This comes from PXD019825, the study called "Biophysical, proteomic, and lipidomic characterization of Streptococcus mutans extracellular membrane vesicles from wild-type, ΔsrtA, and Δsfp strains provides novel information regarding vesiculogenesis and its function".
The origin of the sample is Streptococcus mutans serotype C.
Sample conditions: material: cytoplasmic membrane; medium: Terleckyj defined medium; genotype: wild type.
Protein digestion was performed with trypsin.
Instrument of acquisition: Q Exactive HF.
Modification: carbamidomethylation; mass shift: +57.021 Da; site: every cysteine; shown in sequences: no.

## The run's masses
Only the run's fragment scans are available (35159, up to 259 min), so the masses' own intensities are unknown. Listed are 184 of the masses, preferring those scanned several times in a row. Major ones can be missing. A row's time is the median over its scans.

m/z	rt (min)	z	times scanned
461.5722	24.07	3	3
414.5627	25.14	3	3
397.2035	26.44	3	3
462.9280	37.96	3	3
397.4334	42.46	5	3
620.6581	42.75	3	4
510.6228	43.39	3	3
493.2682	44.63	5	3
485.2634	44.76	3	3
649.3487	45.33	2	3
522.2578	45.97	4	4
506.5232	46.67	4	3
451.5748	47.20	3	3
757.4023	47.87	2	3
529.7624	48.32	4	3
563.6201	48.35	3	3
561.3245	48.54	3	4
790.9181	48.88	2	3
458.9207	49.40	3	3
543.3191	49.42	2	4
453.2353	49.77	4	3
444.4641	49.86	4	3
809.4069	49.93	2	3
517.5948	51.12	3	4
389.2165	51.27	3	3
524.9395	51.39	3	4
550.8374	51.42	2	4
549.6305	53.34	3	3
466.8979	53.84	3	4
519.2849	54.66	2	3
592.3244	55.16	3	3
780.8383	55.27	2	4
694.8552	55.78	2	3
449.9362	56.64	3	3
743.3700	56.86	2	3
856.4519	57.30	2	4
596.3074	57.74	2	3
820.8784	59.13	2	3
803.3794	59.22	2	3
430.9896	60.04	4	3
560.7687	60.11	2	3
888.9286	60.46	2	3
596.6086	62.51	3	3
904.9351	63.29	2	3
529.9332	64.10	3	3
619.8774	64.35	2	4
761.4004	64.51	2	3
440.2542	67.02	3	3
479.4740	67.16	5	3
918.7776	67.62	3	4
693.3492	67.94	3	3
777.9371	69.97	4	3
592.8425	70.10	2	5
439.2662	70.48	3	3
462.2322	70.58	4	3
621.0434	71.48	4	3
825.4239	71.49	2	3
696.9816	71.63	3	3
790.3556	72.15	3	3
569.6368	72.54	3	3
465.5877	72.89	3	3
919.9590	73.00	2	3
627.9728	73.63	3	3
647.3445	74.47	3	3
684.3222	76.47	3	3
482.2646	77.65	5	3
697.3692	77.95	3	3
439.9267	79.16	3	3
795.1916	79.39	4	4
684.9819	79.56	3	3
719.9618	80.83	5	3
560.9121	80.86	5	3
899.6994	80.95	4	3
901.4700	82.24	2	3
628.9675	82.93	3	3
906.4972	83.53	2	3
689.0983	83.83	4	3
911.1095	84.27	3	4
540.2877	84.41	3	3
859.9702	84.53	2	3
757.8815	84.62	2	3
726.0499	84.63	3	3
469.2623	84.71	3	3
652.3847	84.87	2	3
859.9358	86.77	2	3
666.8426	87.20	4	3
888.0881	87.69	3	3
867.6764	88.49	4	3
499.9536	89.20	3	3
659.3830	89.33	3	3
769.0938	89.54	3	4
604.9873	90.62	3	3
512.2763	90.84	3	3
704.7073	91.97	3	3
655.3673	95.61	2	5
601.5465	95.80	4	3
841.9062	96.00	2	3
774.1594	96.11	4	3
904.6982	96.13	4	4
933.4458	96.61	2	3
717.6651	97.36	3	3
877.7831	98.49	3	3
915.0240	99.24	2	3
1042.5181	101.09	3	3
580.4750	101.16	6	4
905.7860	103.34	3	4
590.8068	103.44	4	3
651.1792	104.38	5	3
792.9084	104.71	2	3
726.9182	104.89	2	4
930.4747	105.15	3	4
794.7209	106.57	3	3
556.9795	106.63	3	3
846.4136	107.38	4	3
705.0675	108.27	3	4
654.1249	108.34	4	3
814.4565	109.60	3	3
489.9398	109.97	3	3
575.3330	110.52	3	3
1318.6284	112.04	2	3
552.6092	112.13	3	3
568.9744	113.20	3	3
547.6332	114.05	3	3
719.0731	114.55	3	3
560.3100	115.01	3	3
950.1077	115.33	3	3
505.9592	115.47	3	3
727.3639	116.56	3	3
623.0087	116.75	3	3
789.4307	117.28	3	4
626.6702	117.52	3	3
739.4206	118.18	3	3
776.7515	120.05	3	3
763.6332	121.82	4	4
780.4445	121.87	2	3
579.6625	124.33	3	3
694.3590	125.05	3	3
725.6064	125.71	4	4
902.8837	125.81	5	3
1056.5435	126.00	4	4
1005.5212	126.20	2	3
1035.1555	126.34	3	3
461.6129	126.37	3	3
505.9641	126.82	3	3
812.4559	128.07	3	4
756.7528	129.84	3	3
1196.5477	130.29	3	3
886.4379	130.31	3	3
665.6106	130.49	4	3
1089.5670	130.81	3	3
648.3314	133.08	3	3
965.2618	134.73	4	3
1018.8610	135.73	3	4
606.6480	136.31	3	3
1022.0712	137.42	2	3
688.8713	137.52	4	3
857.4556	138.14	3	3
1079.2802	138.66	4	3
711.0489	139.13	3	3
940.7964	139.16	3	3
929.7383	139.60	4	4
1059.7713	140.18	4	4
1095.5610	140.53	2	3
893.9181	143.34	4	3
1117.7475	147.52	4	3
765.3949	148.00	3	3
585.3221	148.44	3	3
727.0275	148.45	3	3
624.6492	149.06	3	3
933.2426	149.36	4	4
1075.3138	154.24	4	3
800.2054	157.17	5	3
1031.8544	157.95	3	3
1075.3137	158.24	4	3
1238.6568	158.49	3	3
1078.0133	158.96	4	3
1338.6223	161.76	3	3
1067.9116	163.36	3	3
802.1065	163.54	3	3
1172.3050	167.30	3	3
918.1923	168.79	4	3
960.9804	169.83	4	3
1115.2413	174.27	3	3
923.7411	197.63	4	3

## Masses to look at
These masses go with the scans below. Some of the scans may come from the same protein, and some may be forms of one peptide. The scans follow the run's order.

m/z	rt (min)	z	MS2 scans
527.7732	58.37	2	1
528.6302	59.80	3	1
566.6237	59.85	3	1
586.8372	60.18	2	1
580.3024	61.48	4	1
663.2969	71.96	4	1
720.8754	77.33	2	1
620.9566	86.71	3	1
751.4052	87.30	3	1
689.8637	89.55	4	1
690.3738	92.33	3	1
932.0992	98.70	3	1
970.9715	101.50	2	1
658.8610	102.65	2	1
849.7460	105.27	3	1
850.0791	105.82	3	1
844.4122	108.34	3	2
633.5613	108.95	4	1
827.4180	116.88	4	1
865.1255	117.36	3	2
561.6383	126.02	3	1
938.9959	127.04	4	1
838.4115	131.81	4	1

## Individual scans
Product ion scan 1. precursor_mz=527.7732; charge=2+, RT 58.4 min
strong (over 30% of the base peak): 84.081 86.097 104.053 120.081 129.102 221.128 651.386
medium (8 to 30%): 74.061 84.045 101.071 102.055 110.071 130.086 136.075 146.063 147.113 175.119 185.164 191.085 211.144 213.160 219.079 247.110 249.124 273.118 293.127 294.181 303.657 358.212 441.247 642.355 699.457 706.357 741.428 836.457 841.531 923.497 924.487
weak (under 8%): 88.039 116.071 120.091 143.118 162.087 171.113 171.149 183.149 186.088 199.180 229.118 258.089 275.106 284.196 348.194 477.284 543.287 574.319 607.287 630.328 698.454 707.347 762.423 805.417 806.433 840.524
Peptide matches:
1. MSGQPLFFK, confident, 99%
Source protein: adenosylhomocysteine nucleosidase (IGS65_000600, A0AAX1K3F0)
Ion assignments:
84.045: imm. Q-NH3
84.081: imm. K-NH3
86.097: imm. L/I
101.071: imm. Q
104.053: imm. M
120.081: imm. F
129.102: y1-H2O
130.086: y1-NH3
147.113: y1
183.149: PL-CO internal
186.088: GQ internal
191.085: a2
211.144: PL internal
219.079: b2
258.089: b3-H2O
273.118: SGQ internal
294.181: y2
358.212: PLF internal
441.247: y3
651.386: y5
762.423: y6-NH3
836.457: y7
923.497: y8

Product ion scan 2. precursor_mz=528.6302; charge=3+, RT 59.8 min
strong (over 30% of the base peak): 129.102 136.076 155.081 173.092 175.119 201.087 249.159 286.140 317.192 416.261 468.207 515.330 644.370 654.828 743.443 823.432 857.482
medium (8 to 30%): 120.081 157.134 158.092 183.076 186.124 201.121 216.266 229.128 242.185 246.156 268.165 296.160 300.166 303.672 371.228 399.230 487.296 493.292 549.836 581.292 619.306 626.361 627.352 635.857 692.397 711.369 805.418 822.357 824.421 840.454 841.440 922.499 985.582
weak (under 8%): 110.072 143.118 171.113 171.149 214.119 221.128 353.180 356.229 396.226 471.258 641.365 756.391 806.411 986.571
Peptide matches:
1. EALGDLKNVEVVAAR, confident, 99%
Source protein: Phosphopantetheine adenylyltransferase (coaD, Q8DVH2)
Ion assignments:
143.118: LG-CO internal
158.092: y1-NH3
171.113: LG internal
173.092: a2
175.119: y1
183.076: b2-H2O
186.124: NV-CO internal
201.087: b2
214.119: NV internal
229.128: y2-NH3
242.185: LK internal
246.156: y2
286.140: LGD internal
296.160: b3-H2O
300.166: y3-NH3
317.192: y3
353.180: b4-H2O
356.229: LKN internal
399.230: y4-NH3
416.261: y4
468.207: b5-H2O
471.258: DLKN internal
493.292: y9++
515.330: y5
549.836: y10++
581.292: b6-H2O
626.361: y6-H2O
635.857: y12++
644.370: y6
692.397: y13++
743.443: y7
823.432: b8-H2O
824.421: b8-NH3
840.454: y8-NH3
841.440: b8
857.482: y8
922.499: b9-H2O
985.582: y9

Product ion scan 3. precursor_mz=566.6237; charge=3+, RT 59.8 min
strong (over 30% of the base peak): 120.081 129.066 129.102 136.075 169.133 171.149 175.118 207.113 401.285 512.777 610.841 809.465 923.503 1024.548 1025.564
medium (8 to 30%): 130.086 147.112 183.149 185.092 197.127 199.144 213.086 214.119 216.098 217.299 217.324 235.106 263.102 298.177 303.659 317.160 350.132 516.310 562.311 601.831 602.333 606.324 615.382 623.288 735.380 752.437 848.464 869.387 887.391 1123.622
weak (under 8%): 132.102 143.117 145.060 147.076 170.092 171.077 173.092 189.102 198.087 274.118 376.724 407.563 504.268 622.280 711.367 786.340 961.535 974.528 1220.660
Peptide matches:
1. AGSFDPVTNGHVDIIR, confident, 99%
Source protein: Phosphopantetheine adenylyltransferase (coaD, Q8DVH2)
Ion assignments:
120.081: imm. F
129.066: b2
145.060: GS internal
169.133: PV-CO internal
175.118: y1
185.092: DP-CO internal
197.127: PV internal
198.087: b3-H2O
207.113: SF-CO internal
213.086: DP internal
216.098: b3
235.106: SF internal
263.102: FD internal
298.177: PVT internal
350.132: SFD internal
376.724: y6++
401.285: y3
504.268: y9-NH3++
512.777: y9++
516.310: y4
562.311: y10++
601.831: y11-H2O++
602.333: y11-NH3++
610.841: y11++
615.382: y5
752.437: y6
809.465: y7
923.503: y8
1024.548: y9
1123.622: y10
1220.660: y11

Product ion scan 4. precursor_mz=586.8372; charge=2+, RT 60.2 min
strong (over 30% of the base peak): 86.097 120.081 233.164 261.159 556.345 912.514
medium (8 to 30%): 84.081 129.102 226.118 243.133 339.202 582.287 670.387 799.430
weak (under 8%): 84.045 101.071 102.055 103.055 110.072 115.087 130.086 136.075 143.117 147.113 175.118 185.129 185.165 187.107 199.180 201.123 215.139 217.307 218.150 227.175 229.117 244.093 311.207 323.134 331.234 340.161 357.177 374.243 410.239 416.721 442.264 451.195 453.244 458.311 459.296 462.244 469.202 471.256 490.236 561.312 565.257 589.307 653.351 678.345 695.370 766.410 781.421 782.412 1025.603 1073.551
Peptide matches:
1. FLLENPQIAK, confident, 99%
Source protein: DNA gyrase subunit B (gyrB, A0AAX1K3A2)
Ion assignments:
84.045: imm. E-H2O
84.081: imm. K-NH3
86.097: imm. L/I
101.071: imm. Q
102.055: imm. E
120.081: imm. F
129.102: y1-H2O
130.086: y1-NH3
147.113: y1
185.129: IA internal
199.180: LL-CO internal
201.123: y2-NH3
215.139: LE-CO internal
218.150: y2
226.118: PQ internal
227.175: LL internal
233.164: a2
243.133: LE internal
244.093: EN internal
261.159: b2
331.234: y3
339.202: PQI internal
340.161: NPQ internal
357.177: LEN internal
374.243: b3
410.239: PQIA internal
442.264: y4-NH3
453.244: NPQI internal
459.296: y4
469.202: ENPQ internal
556.345: y5
670.387: y6
781.421: y7-H2O
799.430: y7
912.514: y8
1025.603: y9

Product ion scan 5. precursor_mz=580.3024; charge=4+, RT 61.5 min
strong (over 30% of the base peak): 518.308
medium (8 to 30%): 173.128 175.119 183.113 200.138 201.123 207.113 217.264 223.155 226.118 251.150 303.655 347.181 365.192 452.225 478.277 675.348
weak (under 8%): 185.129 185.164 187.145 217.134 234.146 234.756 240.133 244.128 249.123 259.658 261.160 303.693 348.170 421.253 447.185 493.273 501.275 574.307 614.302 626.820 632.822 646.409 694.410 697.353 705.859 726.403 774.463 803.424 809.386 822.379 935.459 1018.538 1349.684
Peptide matches:
1. NLHLFTDKPSFDEQKPFVR, confident, 99%
Source protein: Cystathionine beta-lyase (SMU_1475c, Q8DT89)
Ion assignments:
175.119: y1
200.138: a2
223.155: LH-CO internal
244.128: DK internal
249.123: FT internal
251.150: LH internal
259.658: y4++
261.160: LF internal
347.181: b3-H2O
348.170: b3-NH3
365.192: b3
421.253: y3
447.185: PSFD internal
478.277: b4
493.273: y12+++
501.275: y4-NH3
518.308: y4
574.307: y9-H2O++
626.820: y10++
646.409: y5
675.348: y11++
726.403: b6
774.463: y6
1018.538: y8
1349.684: y11

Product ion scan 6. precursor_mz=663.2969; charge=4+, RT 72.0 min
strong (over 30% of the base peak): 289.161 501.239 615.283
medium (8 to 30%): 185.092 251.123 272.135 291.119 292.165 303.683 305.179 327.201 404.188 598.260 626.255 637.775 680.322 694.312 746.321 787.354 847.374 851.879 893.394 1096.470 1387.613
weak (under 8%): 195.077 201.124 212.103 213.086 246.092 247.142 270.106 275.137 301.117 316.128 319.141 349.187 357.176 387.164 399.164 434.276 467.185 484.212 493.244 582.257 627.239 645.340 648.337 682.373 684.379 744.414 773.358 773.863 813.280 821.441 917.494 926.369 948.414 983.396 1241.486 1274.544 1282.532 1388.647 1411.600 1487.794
Peptide matches:
1. YKGLGEMDDHQLWETTMNPDNR, confident, 99%
Source protein: DNA gyrase subunit B (gyrB, A0AAX1K3A2)
Ion assignments:
185.092: PD-CO internal
212.103: NP internal
213.086: PD internal
251.123: y4++
272.135: y2-NH3
275.137: b2-NH3
289.161: y2
292.165: b2
316.128: WE internal
349.187: b3
357.176: GLGE internal
387.164: y3-NH3
404.188: y3
484.212: y4-NH3
501.239: y4
598.260: y5-NH3
615.283: y5
637.775: b11++
648.337: b6
694.312: b12++
746.321: y6
787.354: b13++
847.374: y7
851.879: b14++
893.394: b15-H2O++
948.414: y8
1274.544: b11
1387.613: b12

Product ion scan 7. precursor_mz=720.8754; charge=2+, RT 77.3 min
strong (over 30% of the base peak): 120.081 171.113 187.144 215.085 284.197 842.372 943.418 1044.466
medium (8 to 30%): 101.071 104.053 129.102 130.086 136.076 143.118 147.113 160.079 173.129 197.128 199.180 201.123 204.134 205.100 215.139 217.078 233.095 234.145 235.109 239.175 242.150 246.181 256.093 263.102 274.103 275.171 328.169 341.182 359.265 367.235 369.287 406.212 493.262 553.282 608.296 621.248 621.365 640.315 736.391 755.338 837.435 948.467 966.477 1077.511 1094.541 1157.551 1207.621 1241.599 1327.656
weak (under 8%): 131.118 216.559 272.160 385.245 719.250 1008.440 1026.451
Peptide matches:
1. IGLITTSDSFMAGK, confident, 99%
Source protein: adenosylhomocysteine nucleosidase (IGS65_000600, A0AAX1K3F0)
Ion assignments:
104.053: imm. M
120.081: imm. F
129.102: y1-H2O
130.086: y1-NH3
143.118: a2
147.113: y1
171.113: b2
187.144: IT-CO internal
197.128: IT-H2O internal
204.134: y2
215.139: IT internal
235.109: SF internal
275.171: y3
284.197: b3
385.245: GLIT internal
406.212: y4
553.282: y5
640.315: y6
755.338: y7
842.372: y8
943.418: y9
1026.451: y10-H2O
1044.466: y10
1157.551: y11
1327.656: y13

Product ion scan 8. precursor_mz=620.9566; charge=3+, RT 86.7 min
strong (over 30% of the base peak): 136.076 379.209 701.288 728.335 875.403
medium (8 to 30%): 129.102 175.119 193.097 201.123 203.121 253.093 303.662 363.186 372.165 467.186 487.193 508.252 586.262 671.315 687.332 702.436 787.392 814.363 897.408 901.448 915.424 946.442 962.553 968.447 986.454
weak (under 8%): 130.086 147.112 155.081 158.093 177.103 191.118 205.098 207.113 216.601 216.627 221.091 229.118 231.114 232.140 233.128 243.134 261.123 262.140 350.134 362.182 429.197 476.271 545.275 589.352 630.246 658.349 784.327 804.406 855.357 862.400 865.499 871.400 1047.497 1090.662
Peptide matches:
1. AYHDVDLTAFGYEFGR, confident, 99%
Source protein: adenosylhomocysteine nucleosidase (IGS65_000600, A0AAX1K3F0)
Ion assignments:
136.076: imm. Y
158.093: y1-NH3
175.119: y1
177.103: FG-CO internal
193.097: GY-CO internal
201.123: DL-CO internal
205.098: FG internal
207.113: a2
221.091: GY internal
229.118: DL internal
232.140: y2
253.093: HD internal
350.134: GYE internal
362.182: y3-NH3
372.165: b3
379.209: y3
429.197: y7-H2O++
467.186: HDVD internal
487.193: b4
508.252: y4
586.262: b5
671.315: y5
701.288: b6
728.335: y6
875.403: y7
897.408: b8-H2O
915.424: b8
946.442: y8
968.447: b9-H2O
986.454: b9
1047.497: y9

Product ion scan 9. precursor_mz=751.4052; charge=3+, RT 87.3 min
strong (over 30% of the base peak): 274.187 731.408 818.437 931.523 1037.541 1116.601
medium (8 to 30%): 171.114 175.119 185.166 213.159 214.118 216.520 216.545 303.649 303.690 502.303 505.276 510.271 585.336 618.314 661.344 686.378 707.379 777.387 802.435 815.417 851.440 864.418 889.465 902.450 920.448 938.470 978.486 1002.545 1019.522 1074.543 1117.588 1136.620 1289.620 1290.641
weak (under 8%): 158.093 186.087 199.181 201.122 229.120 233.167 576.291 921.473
Peptide matches:
1. VSGGLHGVGSSVVNALSTQLDVR, confident, 99%
Source protein: DNA gyrase subunit B (gyrB, A0AAX1K3A2)
Ion assignments:
158.093: y1-NH3
171.114: GL internal
175.119: y1
186.087: NA internal
201.122: LS internal
214.118: VN internal
229.120: LD internal
274.187: y2
502.303: y4
510.271: b12-H2O++
661.344: b15++
707.379: b8
731.408: y6
818.437: y7
851.440: b10
920.448: b11-H2O
931.523: y8
938.470: b11
1002.545: y9
1019.522: b12-H2O
1037.541: b12
1116.601: y10
1136.620: b13

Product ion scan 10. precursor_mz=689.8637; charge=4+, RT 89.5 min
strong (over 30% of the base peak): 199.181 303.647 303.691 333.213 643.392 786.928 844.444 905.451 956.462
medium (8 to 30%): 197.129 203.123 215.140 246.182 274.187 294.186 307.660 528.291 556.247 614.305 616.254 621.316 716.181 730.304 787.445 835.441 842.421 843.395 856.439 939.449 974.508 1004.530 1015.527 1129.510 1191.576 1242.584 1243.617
Peptide matches:
1. ILKENEDNLN(+0.98)GDDVREGLTAIISVK, fairly confident, 90%
Source protein: DNA gyrase subunit B (gyrB, A0AAX1K3A2)
Ion assignments:
199.181: a2
215.140: y4-NH3++
246.182: y2
333.213: y3
621.316: b11++
643.392: y12++
786.928: y15++
835.441: y16-H2O++
842.421: b7
844.444: y16++
939.449: b8-NH3
956.462: b8
1015.527: y19++

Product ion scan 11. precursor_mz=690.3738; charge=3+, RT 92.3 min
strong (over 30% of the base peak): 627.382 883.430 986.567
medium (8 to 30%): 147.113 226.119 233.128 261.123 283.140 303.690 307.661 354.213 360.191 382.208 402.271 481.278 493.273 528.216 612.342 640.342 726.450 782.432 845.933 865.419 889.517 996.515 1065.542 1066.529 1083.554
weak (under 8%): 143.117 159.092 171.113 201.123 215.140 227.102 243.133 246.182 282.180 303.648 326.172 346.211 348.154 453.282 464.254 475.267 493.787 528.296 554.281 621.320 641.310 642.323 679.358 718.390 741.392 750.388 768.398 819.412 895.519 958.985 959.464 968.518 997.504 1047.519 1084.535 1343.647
Peptide matches:
1. ELIHFGADISPYVPQGVVK, confident, 99%
Source protein: Phosphopantetheine adenylyltransferase (coaD, Q8DVH2)
Ion assignments:
147.113: y1
201.123: IS internal
215.140: a2
226.119: PQ internal
233.128: PY-CO internal
243.133: b2
246.182: y2
261.123: PY internal
283.140: PQG internal
348.154: SPY internal
360.191: PYV internal
382.208: VPQG internal
402.271: y4
475.267: b4-H2O
481.278: PQGVV internal
493.273: b4
493.787: y9++
528.296: y10-H2O++
627.382: y6
640.342: b5
642.323: PYVPQG internal
679.358: b6-H2O
726.450: y7
750.388: b7-H2O
768.398: b7
865.419: b8-H2O
883.430: b8
889.517: y8
968.518: a9
986.567: y9
996.515: b9
1065.542: b10-H2O
1083.554: b10
1343.647: b12

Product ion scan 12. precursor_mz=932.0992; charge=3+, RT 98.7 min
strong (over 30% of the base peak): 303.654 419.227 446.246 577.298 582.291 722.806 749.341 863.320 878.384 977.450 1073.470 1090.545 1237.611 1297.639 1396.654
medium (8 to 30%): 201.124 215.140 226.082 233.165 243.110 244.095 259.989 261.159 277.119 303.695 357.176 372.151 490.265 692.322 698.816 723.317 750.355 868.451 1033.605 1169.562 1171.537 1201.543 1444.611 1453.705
Peptide matches:
1. LADCSSNDPIQNELFIVEGDSAGGSAK, fairly confident, 90%
Source protein: DNA gyrase subunit B (gyrB, A0AAX1K3A2)
Ion assignments:
201.124: y2-NH3
226.082: NE-H2O internal
233.165: LF-CO internal
243.110: QN internal
244.095: NE internal
261.159: LF internal
357.176: NEL internal
372.151: QNE internal
419.227: y5
490.265: y6
577.298: y7
582.291: PIQNE internal
692.322: y8
749.341: y9
863.320: b8
878.384: y10
977.450: y11
1073.470: b10
1090.545: y12
1237.611: y13
1444.611: b13

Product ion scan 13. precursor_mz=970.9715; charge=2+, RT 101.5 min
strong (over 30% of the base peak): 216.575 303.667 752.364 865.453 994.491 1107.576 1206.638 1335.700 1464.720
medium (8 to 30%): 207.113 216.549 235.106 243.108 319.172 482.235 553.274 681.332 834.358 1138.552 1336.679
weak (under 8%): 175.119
Peptide matches:
1. SFNQEEVIELAQAYSGR, confident, 99%
Source protein: Cystathionine beta-lyase (SMU_1475c, Q8DT89)
Ion assignments:
175.119: y1
207.113: a2
235.106: b2
243.108: NQ internal
319.172: y3
482.235: y4
553.274: y5
681.332: y6
752.364: y7
834.358: b7
865.453: y8
994.491: y9
1107.576: y10
1206.638: y11
1335.700: y12
1464.720: y13

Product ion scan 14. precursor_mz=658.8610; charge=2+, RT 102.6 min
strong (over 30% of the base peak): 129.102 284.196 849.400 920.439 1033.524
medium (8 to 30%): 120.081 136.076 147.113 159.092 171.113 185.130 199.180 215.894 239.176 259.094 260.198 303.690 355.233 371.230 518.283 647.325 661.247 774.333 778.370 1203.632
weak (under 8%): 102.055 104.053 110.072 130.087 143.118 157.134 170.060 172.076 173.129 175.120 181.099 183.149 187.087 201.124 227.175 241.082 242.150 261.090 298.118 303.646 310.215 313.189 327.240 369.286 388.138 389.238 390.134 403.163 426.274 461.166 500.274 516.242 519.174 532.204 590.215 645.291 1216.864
Peptide matches:
1. IGIIAAMEEELK, confident, 99%
Source protein: adenosylhomocysteine nucleosidase (IGS65_000600, A0AAX1K3F0)
Ion assignments:
102.055: imm. E
104.053: imm. M
129.102: y1-H2O
130.087: y1-NH3
143.118: a2
147.113: y1
157.134: IA-CO internal
171.113: b2
185.130: IA internal
199.180: II-CO internal
227.175: II internal
241.082: EE-H2O internal
259.094: EE internal
260.198: y2
261.090: ME internal
284.196: b3
355.233: GIIA internal
371.230: y3-H2O
388.138: EEE internal
389.238: y3
390.134: MEE internal
403.163: AAME internal
500.274: y4-H2O
518.283: y4
519.174: MEEE internal
647.325: y5
778.370: y6
849.400: y7
920.439: y8
1033.524: y9
1203.632: y11

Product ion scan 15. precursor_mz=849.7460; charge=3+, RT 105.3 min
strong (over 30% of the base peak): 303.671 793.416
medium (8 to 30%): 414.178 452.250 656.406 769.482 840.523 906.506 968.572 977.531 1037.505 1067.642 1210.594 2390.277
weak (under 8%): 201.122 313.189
Peptide matches:
1. EHFPEVQAVEM(+15.99)EGAAIAQAAYAAK, fairly confident, 90%
Source protein: adenosylhomocysteine nucleosidase (IGS65_000600, A0AAX1K3F0)
Ion assignments:
201.122: y2-NH3
313.189: IAQ internal
414.178: b3
452.250: y4
793.416: y8
906.506: y9
977.531: y10
1037.505: b9

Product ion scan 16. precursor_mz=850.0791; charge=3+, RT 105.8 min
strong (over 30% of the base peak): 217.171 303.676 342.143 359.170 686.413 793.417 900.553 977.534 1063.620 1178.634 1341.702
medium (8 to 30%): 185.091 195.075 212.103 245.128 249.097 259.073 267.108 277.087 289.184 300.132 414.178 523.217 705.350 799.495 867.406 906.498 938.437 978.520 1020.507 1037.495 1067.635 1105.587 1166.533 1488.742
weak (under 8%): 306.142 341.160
Peptide matches:
1. EHFPEVQAVEM(+15.99)EGAAIAQAAYAAK picked at isotope +1, fairly confident, 90%
Source protein: adenosylhomocysteine nucleosidase (IGS65_000600, A0AAX1K3F0)
Ion assignments:
249.097: b2-H2O
267.108: b2
289.184: y3
306.142: AAY internal
414.178: b3
705.350: y7-NH3
793.417: y8
867.406: b7
906.498: y9
938.437: b8
977.534: y10
1037.495: b9
1105.587: y12
1166.533: b10

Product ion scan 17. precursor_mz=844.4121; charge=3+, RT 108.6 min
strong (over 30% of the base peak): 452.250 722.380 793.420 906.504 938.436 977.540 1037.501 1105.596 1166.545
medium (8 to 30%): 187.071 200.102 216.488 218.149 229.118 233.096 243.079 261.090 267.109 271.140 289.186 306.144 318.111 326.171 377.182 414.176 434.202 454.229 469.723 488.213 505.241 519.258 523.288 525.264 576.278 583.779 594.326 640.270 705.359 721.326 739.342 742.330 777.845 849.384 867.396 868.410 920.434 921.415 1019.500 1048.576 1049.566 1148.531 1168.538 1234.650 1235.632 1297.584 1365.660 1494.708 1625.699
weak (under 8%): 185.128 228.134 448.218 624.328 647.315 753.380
Against scan 15, the neutral mass is about 16.00 Da lighter. Shared peaks include scan 15's b3, b9, y4, y8, y9 and y10.
Peptide matches:
1. EHFPEVQAVEMEGAAIAQAAYAAK, confident, 99%
Source protein: adenosylhomocysteine nucleosidase (IGS65_000600, A0AAX1K3F0)
Ion assignments:
185.128: AI internal
187.071: EG internal
200.102: QA internal
218.149: y2
228.134: VQ internal
229.118: EV internal
233.096: EM-CO internal
243.079: EM-H2O internal
261.090: EM internal
267.109: b2
271.140: AQA internal
289.186: y3
306.144: AAY internal
318.111: MEG internal
326.171: PEV internal
377.182: AAYA internal
414.176: b3
434.202: b7++
452.250: y4
454.229: PEVQ internal
469.723: b8++
519.258: b9++
523.288: y5
525.264: PEVQA internal
583.779: b10++
594.326: y6
640.270: b5
705.359: y7-NH3
721.326: b6-H2O
722.380: y7
739.342: b6
742.330: b13++
777.845: b14++
793.420: y8
849.384: b7-H2O
867.396: b7
906.504: y9
920.434: b8-H2O
921.415: b8-NH3
938.436: b8
977.540: y10
1019.500: b9-H2O
1037.501: b9
1048.576: y11
1105.596: y12
1148.531: b10-H2O
1166.545: b10
1234.650: y13
1297.584: b11
1494.708: y15

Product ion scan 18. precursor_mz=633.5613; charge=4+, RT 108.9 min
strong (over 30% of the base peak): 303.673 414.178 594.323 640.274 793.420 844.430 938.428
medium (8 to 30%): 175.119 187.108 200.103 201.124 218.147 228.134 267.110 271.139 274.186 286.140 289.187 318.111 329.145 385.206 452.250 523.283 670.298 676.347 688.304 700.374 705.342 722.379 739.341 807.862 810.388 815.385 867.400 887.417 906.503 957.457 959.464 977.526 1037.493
The same neutral mass as scan 17, at another charge and at about the same time. Shared peaks include that scan's y3, y4, y5, y6, y7, y8, y9 and y10.
Peptide matches:
1. EHFPEVQAVEMEGAAIAQAAYAAK, confident, 99%
Source protein: adenosylhomocysteine nucleosidase (IGS65_000600, A0AAX1K3F0)
Ion assignments:
200.103: QA internal
201.124: y2-NH3
218.147: y2
228.134: VQ internal
267.110: b2
271.139: AQA internal
289.187: y3
318.111: MEG internal
329.145: EGAA internal
414.178: b3
452.250: y4
523.283: y5
594.323: y6
640.274: b5
722.379: y7
739.341: b6
793.420: y8
867.400: b7
906.503: y9
938.428: b8
977.526: y10
1037.493: b9
Probably mixed in: LDGVINIDVDPACLVER/3 at m/z 633.33, with y1 175.119, b3 286.140, b4 385.206, y5 676.347, y7 844.430, y8 959.464

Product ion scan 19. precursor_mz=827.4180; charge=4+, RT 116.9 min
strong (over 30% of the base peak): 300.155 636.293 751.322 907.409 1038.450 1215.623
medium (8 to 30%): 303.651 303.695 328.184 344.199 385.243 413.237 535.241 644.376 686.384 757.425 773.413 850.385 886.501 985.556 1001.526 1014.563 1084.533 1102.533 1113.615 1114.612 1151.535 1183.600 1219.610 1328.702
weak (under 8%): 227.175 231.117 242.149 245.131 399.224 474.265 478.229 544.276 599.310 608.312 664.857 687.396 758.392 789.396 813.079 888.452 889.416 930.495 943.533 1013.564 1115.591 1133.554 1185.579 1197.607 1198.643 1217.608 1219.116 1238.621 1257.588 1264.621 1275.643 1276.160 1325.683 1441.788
Peptide matches:
1. TEENKNLDQLAQEYDASQIQVLEGLEAVR picked at isotope +3, leaning, 75%
Source protein: DNA gyrase subunit B (gyrB, A0AAX1K3A2), if the peptide is right
Ion assignments:
474.265: y4
644.376: y6
773.413: y7
886.501: y8
985.556: y9
1113.615: y10
1114.612: y10 iso1
1151.535: b20-NH3++
1185.579: b10
1238.621: b11-H2O
1257.588: b22-NH3++
1441.788: y13

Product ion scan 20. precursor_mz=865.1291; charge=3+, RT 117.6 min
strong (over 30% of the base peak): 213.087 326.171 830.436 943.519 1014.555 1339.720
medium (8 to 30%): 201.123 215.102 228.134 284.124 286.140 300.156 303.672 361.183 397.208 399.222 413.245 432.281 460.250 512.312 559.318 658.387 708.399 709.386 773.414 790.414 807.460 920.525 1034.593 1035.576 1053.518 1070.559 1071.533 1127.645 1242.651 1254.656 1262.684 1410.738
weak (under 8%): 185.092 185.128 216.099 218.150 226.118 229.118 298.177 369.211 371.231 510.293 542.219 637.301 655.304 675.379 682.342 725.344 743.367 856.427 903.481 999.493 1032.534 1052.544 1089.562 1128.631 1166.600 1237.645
Peptide matches:
1. VDALINTGSAGALAPDLAIGDVVVADR, confident, 99%
Source protein: adenosylhomocysteine nucleosidase (IGS65_000600, A0AAX1K3F0)
Ion assignments:
185.092: PD-CO internal
185.128: AL internal
201.123: DL-CO internal
213.087: PD internal
215.102: b2
216.099: NT internal
228.134: IN internal
229.118: DL internal
284.124: APD internal
286.140: b3
300.156: DAL internal
326.171: PDL internal
361.183: y3
371.231: a4
397.208: LAPD internal
399.222: b4
460.250: y4
510.293: PDLAI internal
512.312: b5
559.318: y5
658.387: y6
709.386: b7-H2O
773.414: y7
830.436: y8
943.519: y9
1014.555: y10
1032.534: y22-H2O++
1052.544: b12-H2O
1053.518: b12-NH3
1089.562: y23-NH3++
1127.645: y11
1166.600: b13-NH3
1237.645: b14-NH3
1254.656: b14
1339.720: y13
Probably mixed in: NKGLVYDIEGNQDINLVFETIAK/3 at m/z 865.12, with y2 218.150, y4 432.281, b6 675.379, y7 807.460, y9 1034.593

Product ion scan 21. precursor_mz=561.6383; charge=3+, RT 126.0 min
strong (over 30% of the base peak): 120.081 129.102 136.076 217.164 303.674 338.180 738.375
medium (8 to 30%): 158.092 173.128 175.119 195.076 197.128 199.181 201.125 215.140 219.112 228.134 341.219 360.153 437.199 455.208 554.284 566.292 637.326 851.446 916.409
Peptide matches:
1. EIETVFLLTALDYR, fairly confident, 90%
Source protein: Phosphopantetheine adenylyltransferase (coaD, Q8DVH2)
Ion assignments:
120.081: imm. F
136.076: imm. Y
158.092: y1-NH3
175.119: y1
215.140: a2
338.180: y2
455.208: b4-H2O
554.284: b5-H2O
566.292: y4
637.326: y5
738.375: y6
851.446: y7

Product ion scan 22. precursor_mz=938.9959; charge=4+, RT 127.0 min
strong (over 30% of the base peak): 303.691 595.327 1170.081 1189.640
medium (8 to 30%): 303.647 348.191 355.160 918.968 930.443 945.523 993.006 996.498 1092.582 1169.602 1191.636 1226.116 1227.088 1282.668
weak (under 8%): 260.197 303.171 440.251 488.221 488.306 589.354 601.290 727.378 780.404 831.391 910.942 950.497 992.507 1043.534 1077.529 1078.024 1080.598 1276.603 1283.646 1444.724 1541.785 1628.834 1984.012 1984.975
Peptide matches:
1. IAYLGPSGSFTHNVALHAFPAADLLPFENITEVIK, fairly confident, 90%
Source protein: Prephenate dehydratase (pheA, A0AAX1K5B8)
Ion assignments:
260.197: y2
348.191: b3
355.160: PAAD internal
488.306: y4
589.354: y5
595.327: y10++
918.968: b18++
945.523: y8
950.497: y17-NH3++
992.507: b19++
993.006: b19++ iso1
1092.582: y9
1189.640: y10
1226.116: b24++
1282.668: b25++
1444.724: b14
1628.834: b16
1984.012: b19

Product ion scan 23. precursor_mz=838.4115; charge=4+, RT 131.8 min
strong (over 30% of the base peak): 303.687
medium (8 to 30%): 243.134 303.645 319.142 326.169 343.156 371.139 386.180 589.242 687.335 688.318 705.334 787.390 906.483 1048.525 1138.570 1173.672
Peptide matches:
1. QVCFAVVPVENSIEGSVHETFDYLFHQAK, tentative, 60%
Source protein: Prephenate dehydratase (pheA, A0AAX1K5B8), if the peptide is right
Ion assignments:
326.169: PVE internal
371.139: b3-NH3
589.242: b5-NH3
687.335: b6-H2O
688.318: b6-NH3
705.334: b6
787.390: b7-NH3
906.483: y7

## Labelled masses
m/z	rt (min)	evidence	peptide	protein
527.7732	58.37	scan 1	MSGQPLFFK	adenosylhomocysteine nucleosidase (A0AAX1K3F0)
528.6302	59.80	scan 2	EALGDLKNVEVVAAR	coaD
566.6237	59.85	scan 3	AGSFDPVTNGHVDIIR	coaD
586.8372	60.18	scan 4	FLLENPQIAK	gyrB
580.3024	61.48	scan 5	NLHLFTDKPSFDEQKPFVR	Cystathionine beta-lyase (Q8DT89)
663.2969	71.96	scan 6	YKGLGEMDDHQLWETTMNPDNR	gyrB
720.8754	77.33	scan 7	IGLITTSDSFMAGK	adenosylhomocysteine nucleosidase (A0AAX1K3F0)
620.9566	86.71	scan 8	AYHDVDLTAFGYEFGR	adenosylhomocysteine nucleosidase (A0AAX1K3F0)
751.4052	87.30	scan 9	VSGGLHGVGSSVVNALSTQLDVR	gyrB
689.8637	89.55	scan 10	ILKENEDNLN(+0.98)GDDVREGLTAIISVK	gyrB
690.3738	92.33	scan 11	ELIHFGADISPYVPQGVVK	coaD
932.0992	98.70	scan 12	LADCSSNDPIQNELFIVEGDSAGGSAK	gyrB
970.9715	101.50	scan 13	SFNQEEVIELAQAYSGR	Cystathionine beta-lyase (Q8DT89)
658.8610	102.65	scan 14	IGIIAAMEEELK	adenosylhomocysteine nucleosidase (A0AAX1K3F0)
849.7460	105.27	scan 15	EHFPEVQAVEM(+15.99)EGAAIAQAAYAAK	adenosylhomocysteine nucleosidase (A0AAX1K3F0)
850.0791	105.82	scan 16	EHFPEVQAVEM(+15.99)EGAAIAQAAYAAK picked at isotope +1	adenosylhomocysteine nucleosidase (A0AAX1K3F0)
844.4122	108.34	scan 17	EHFPEVQAVEMEGAAIAQAAYAAK	adenosylhomocysteine nucleosidase (A0AAX1K3F0)
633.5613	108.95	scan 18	EHFPEVQAVEMEGAAIAQAAYAAK	adenosylhomocysteine nucleosidase (A0AAX1K3F0)
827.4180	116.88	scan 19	TEENKNLDQLAQEYDASQIQVLEGLEAVR picked at isotope +3 (uncertain)	gyrB, if the peptide is right
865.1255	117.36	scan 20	VDALINTGSAGALAPDLAIGDVVVADR	adenosylhomocysteine nucleosidase (A0AAX1K3F0)
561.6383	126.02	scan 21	EIETVFLLTALDYR	coaD
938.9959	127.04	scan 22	IAYLGPSGSFTHNVALHAFPAADLLPFENITEVIK	pheA
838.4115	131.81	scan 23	QVCFAVVPVENSIEGSVHETFDYLFHQAK (uncertain)	pheA, if the peptide is right

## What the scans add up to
- Scans 1, 7, 8, 14, 15, 16, 17, 18 and 20: 6 peptides of adenosylhomocysteine nucleosidase (IGS65_000600, A0AAX1K3F0). These scans cover residues 3-14, 68-94, 96-120, 142-155 and 163-186 of its 230 residues.
- Scans 2, 3, 11 and 21: 4 peptides of Phosphopantetheine adenylyltransferase (coaD, Q8DVH2). These scans cover residues 9-24, 58-72, 114-127 and 136-154 of its 166 residues.
- Scans 4, 6, 9, 10 and 12: 5 peptides of DNA gyrase subunit B (gyrB, A0AAX1K3A2). These scans cover residues 120-142, 313-337, 371-380, 418-444 and 586-607 of its 650 residues. Scan 19 may belong here too.
- Scans 5 and 13: 2 peptides of Cystathionine beta-lyase (SMU_1475c, Q8DT89). These scans cover residues 70-88 and 178-194 of its 211 residues.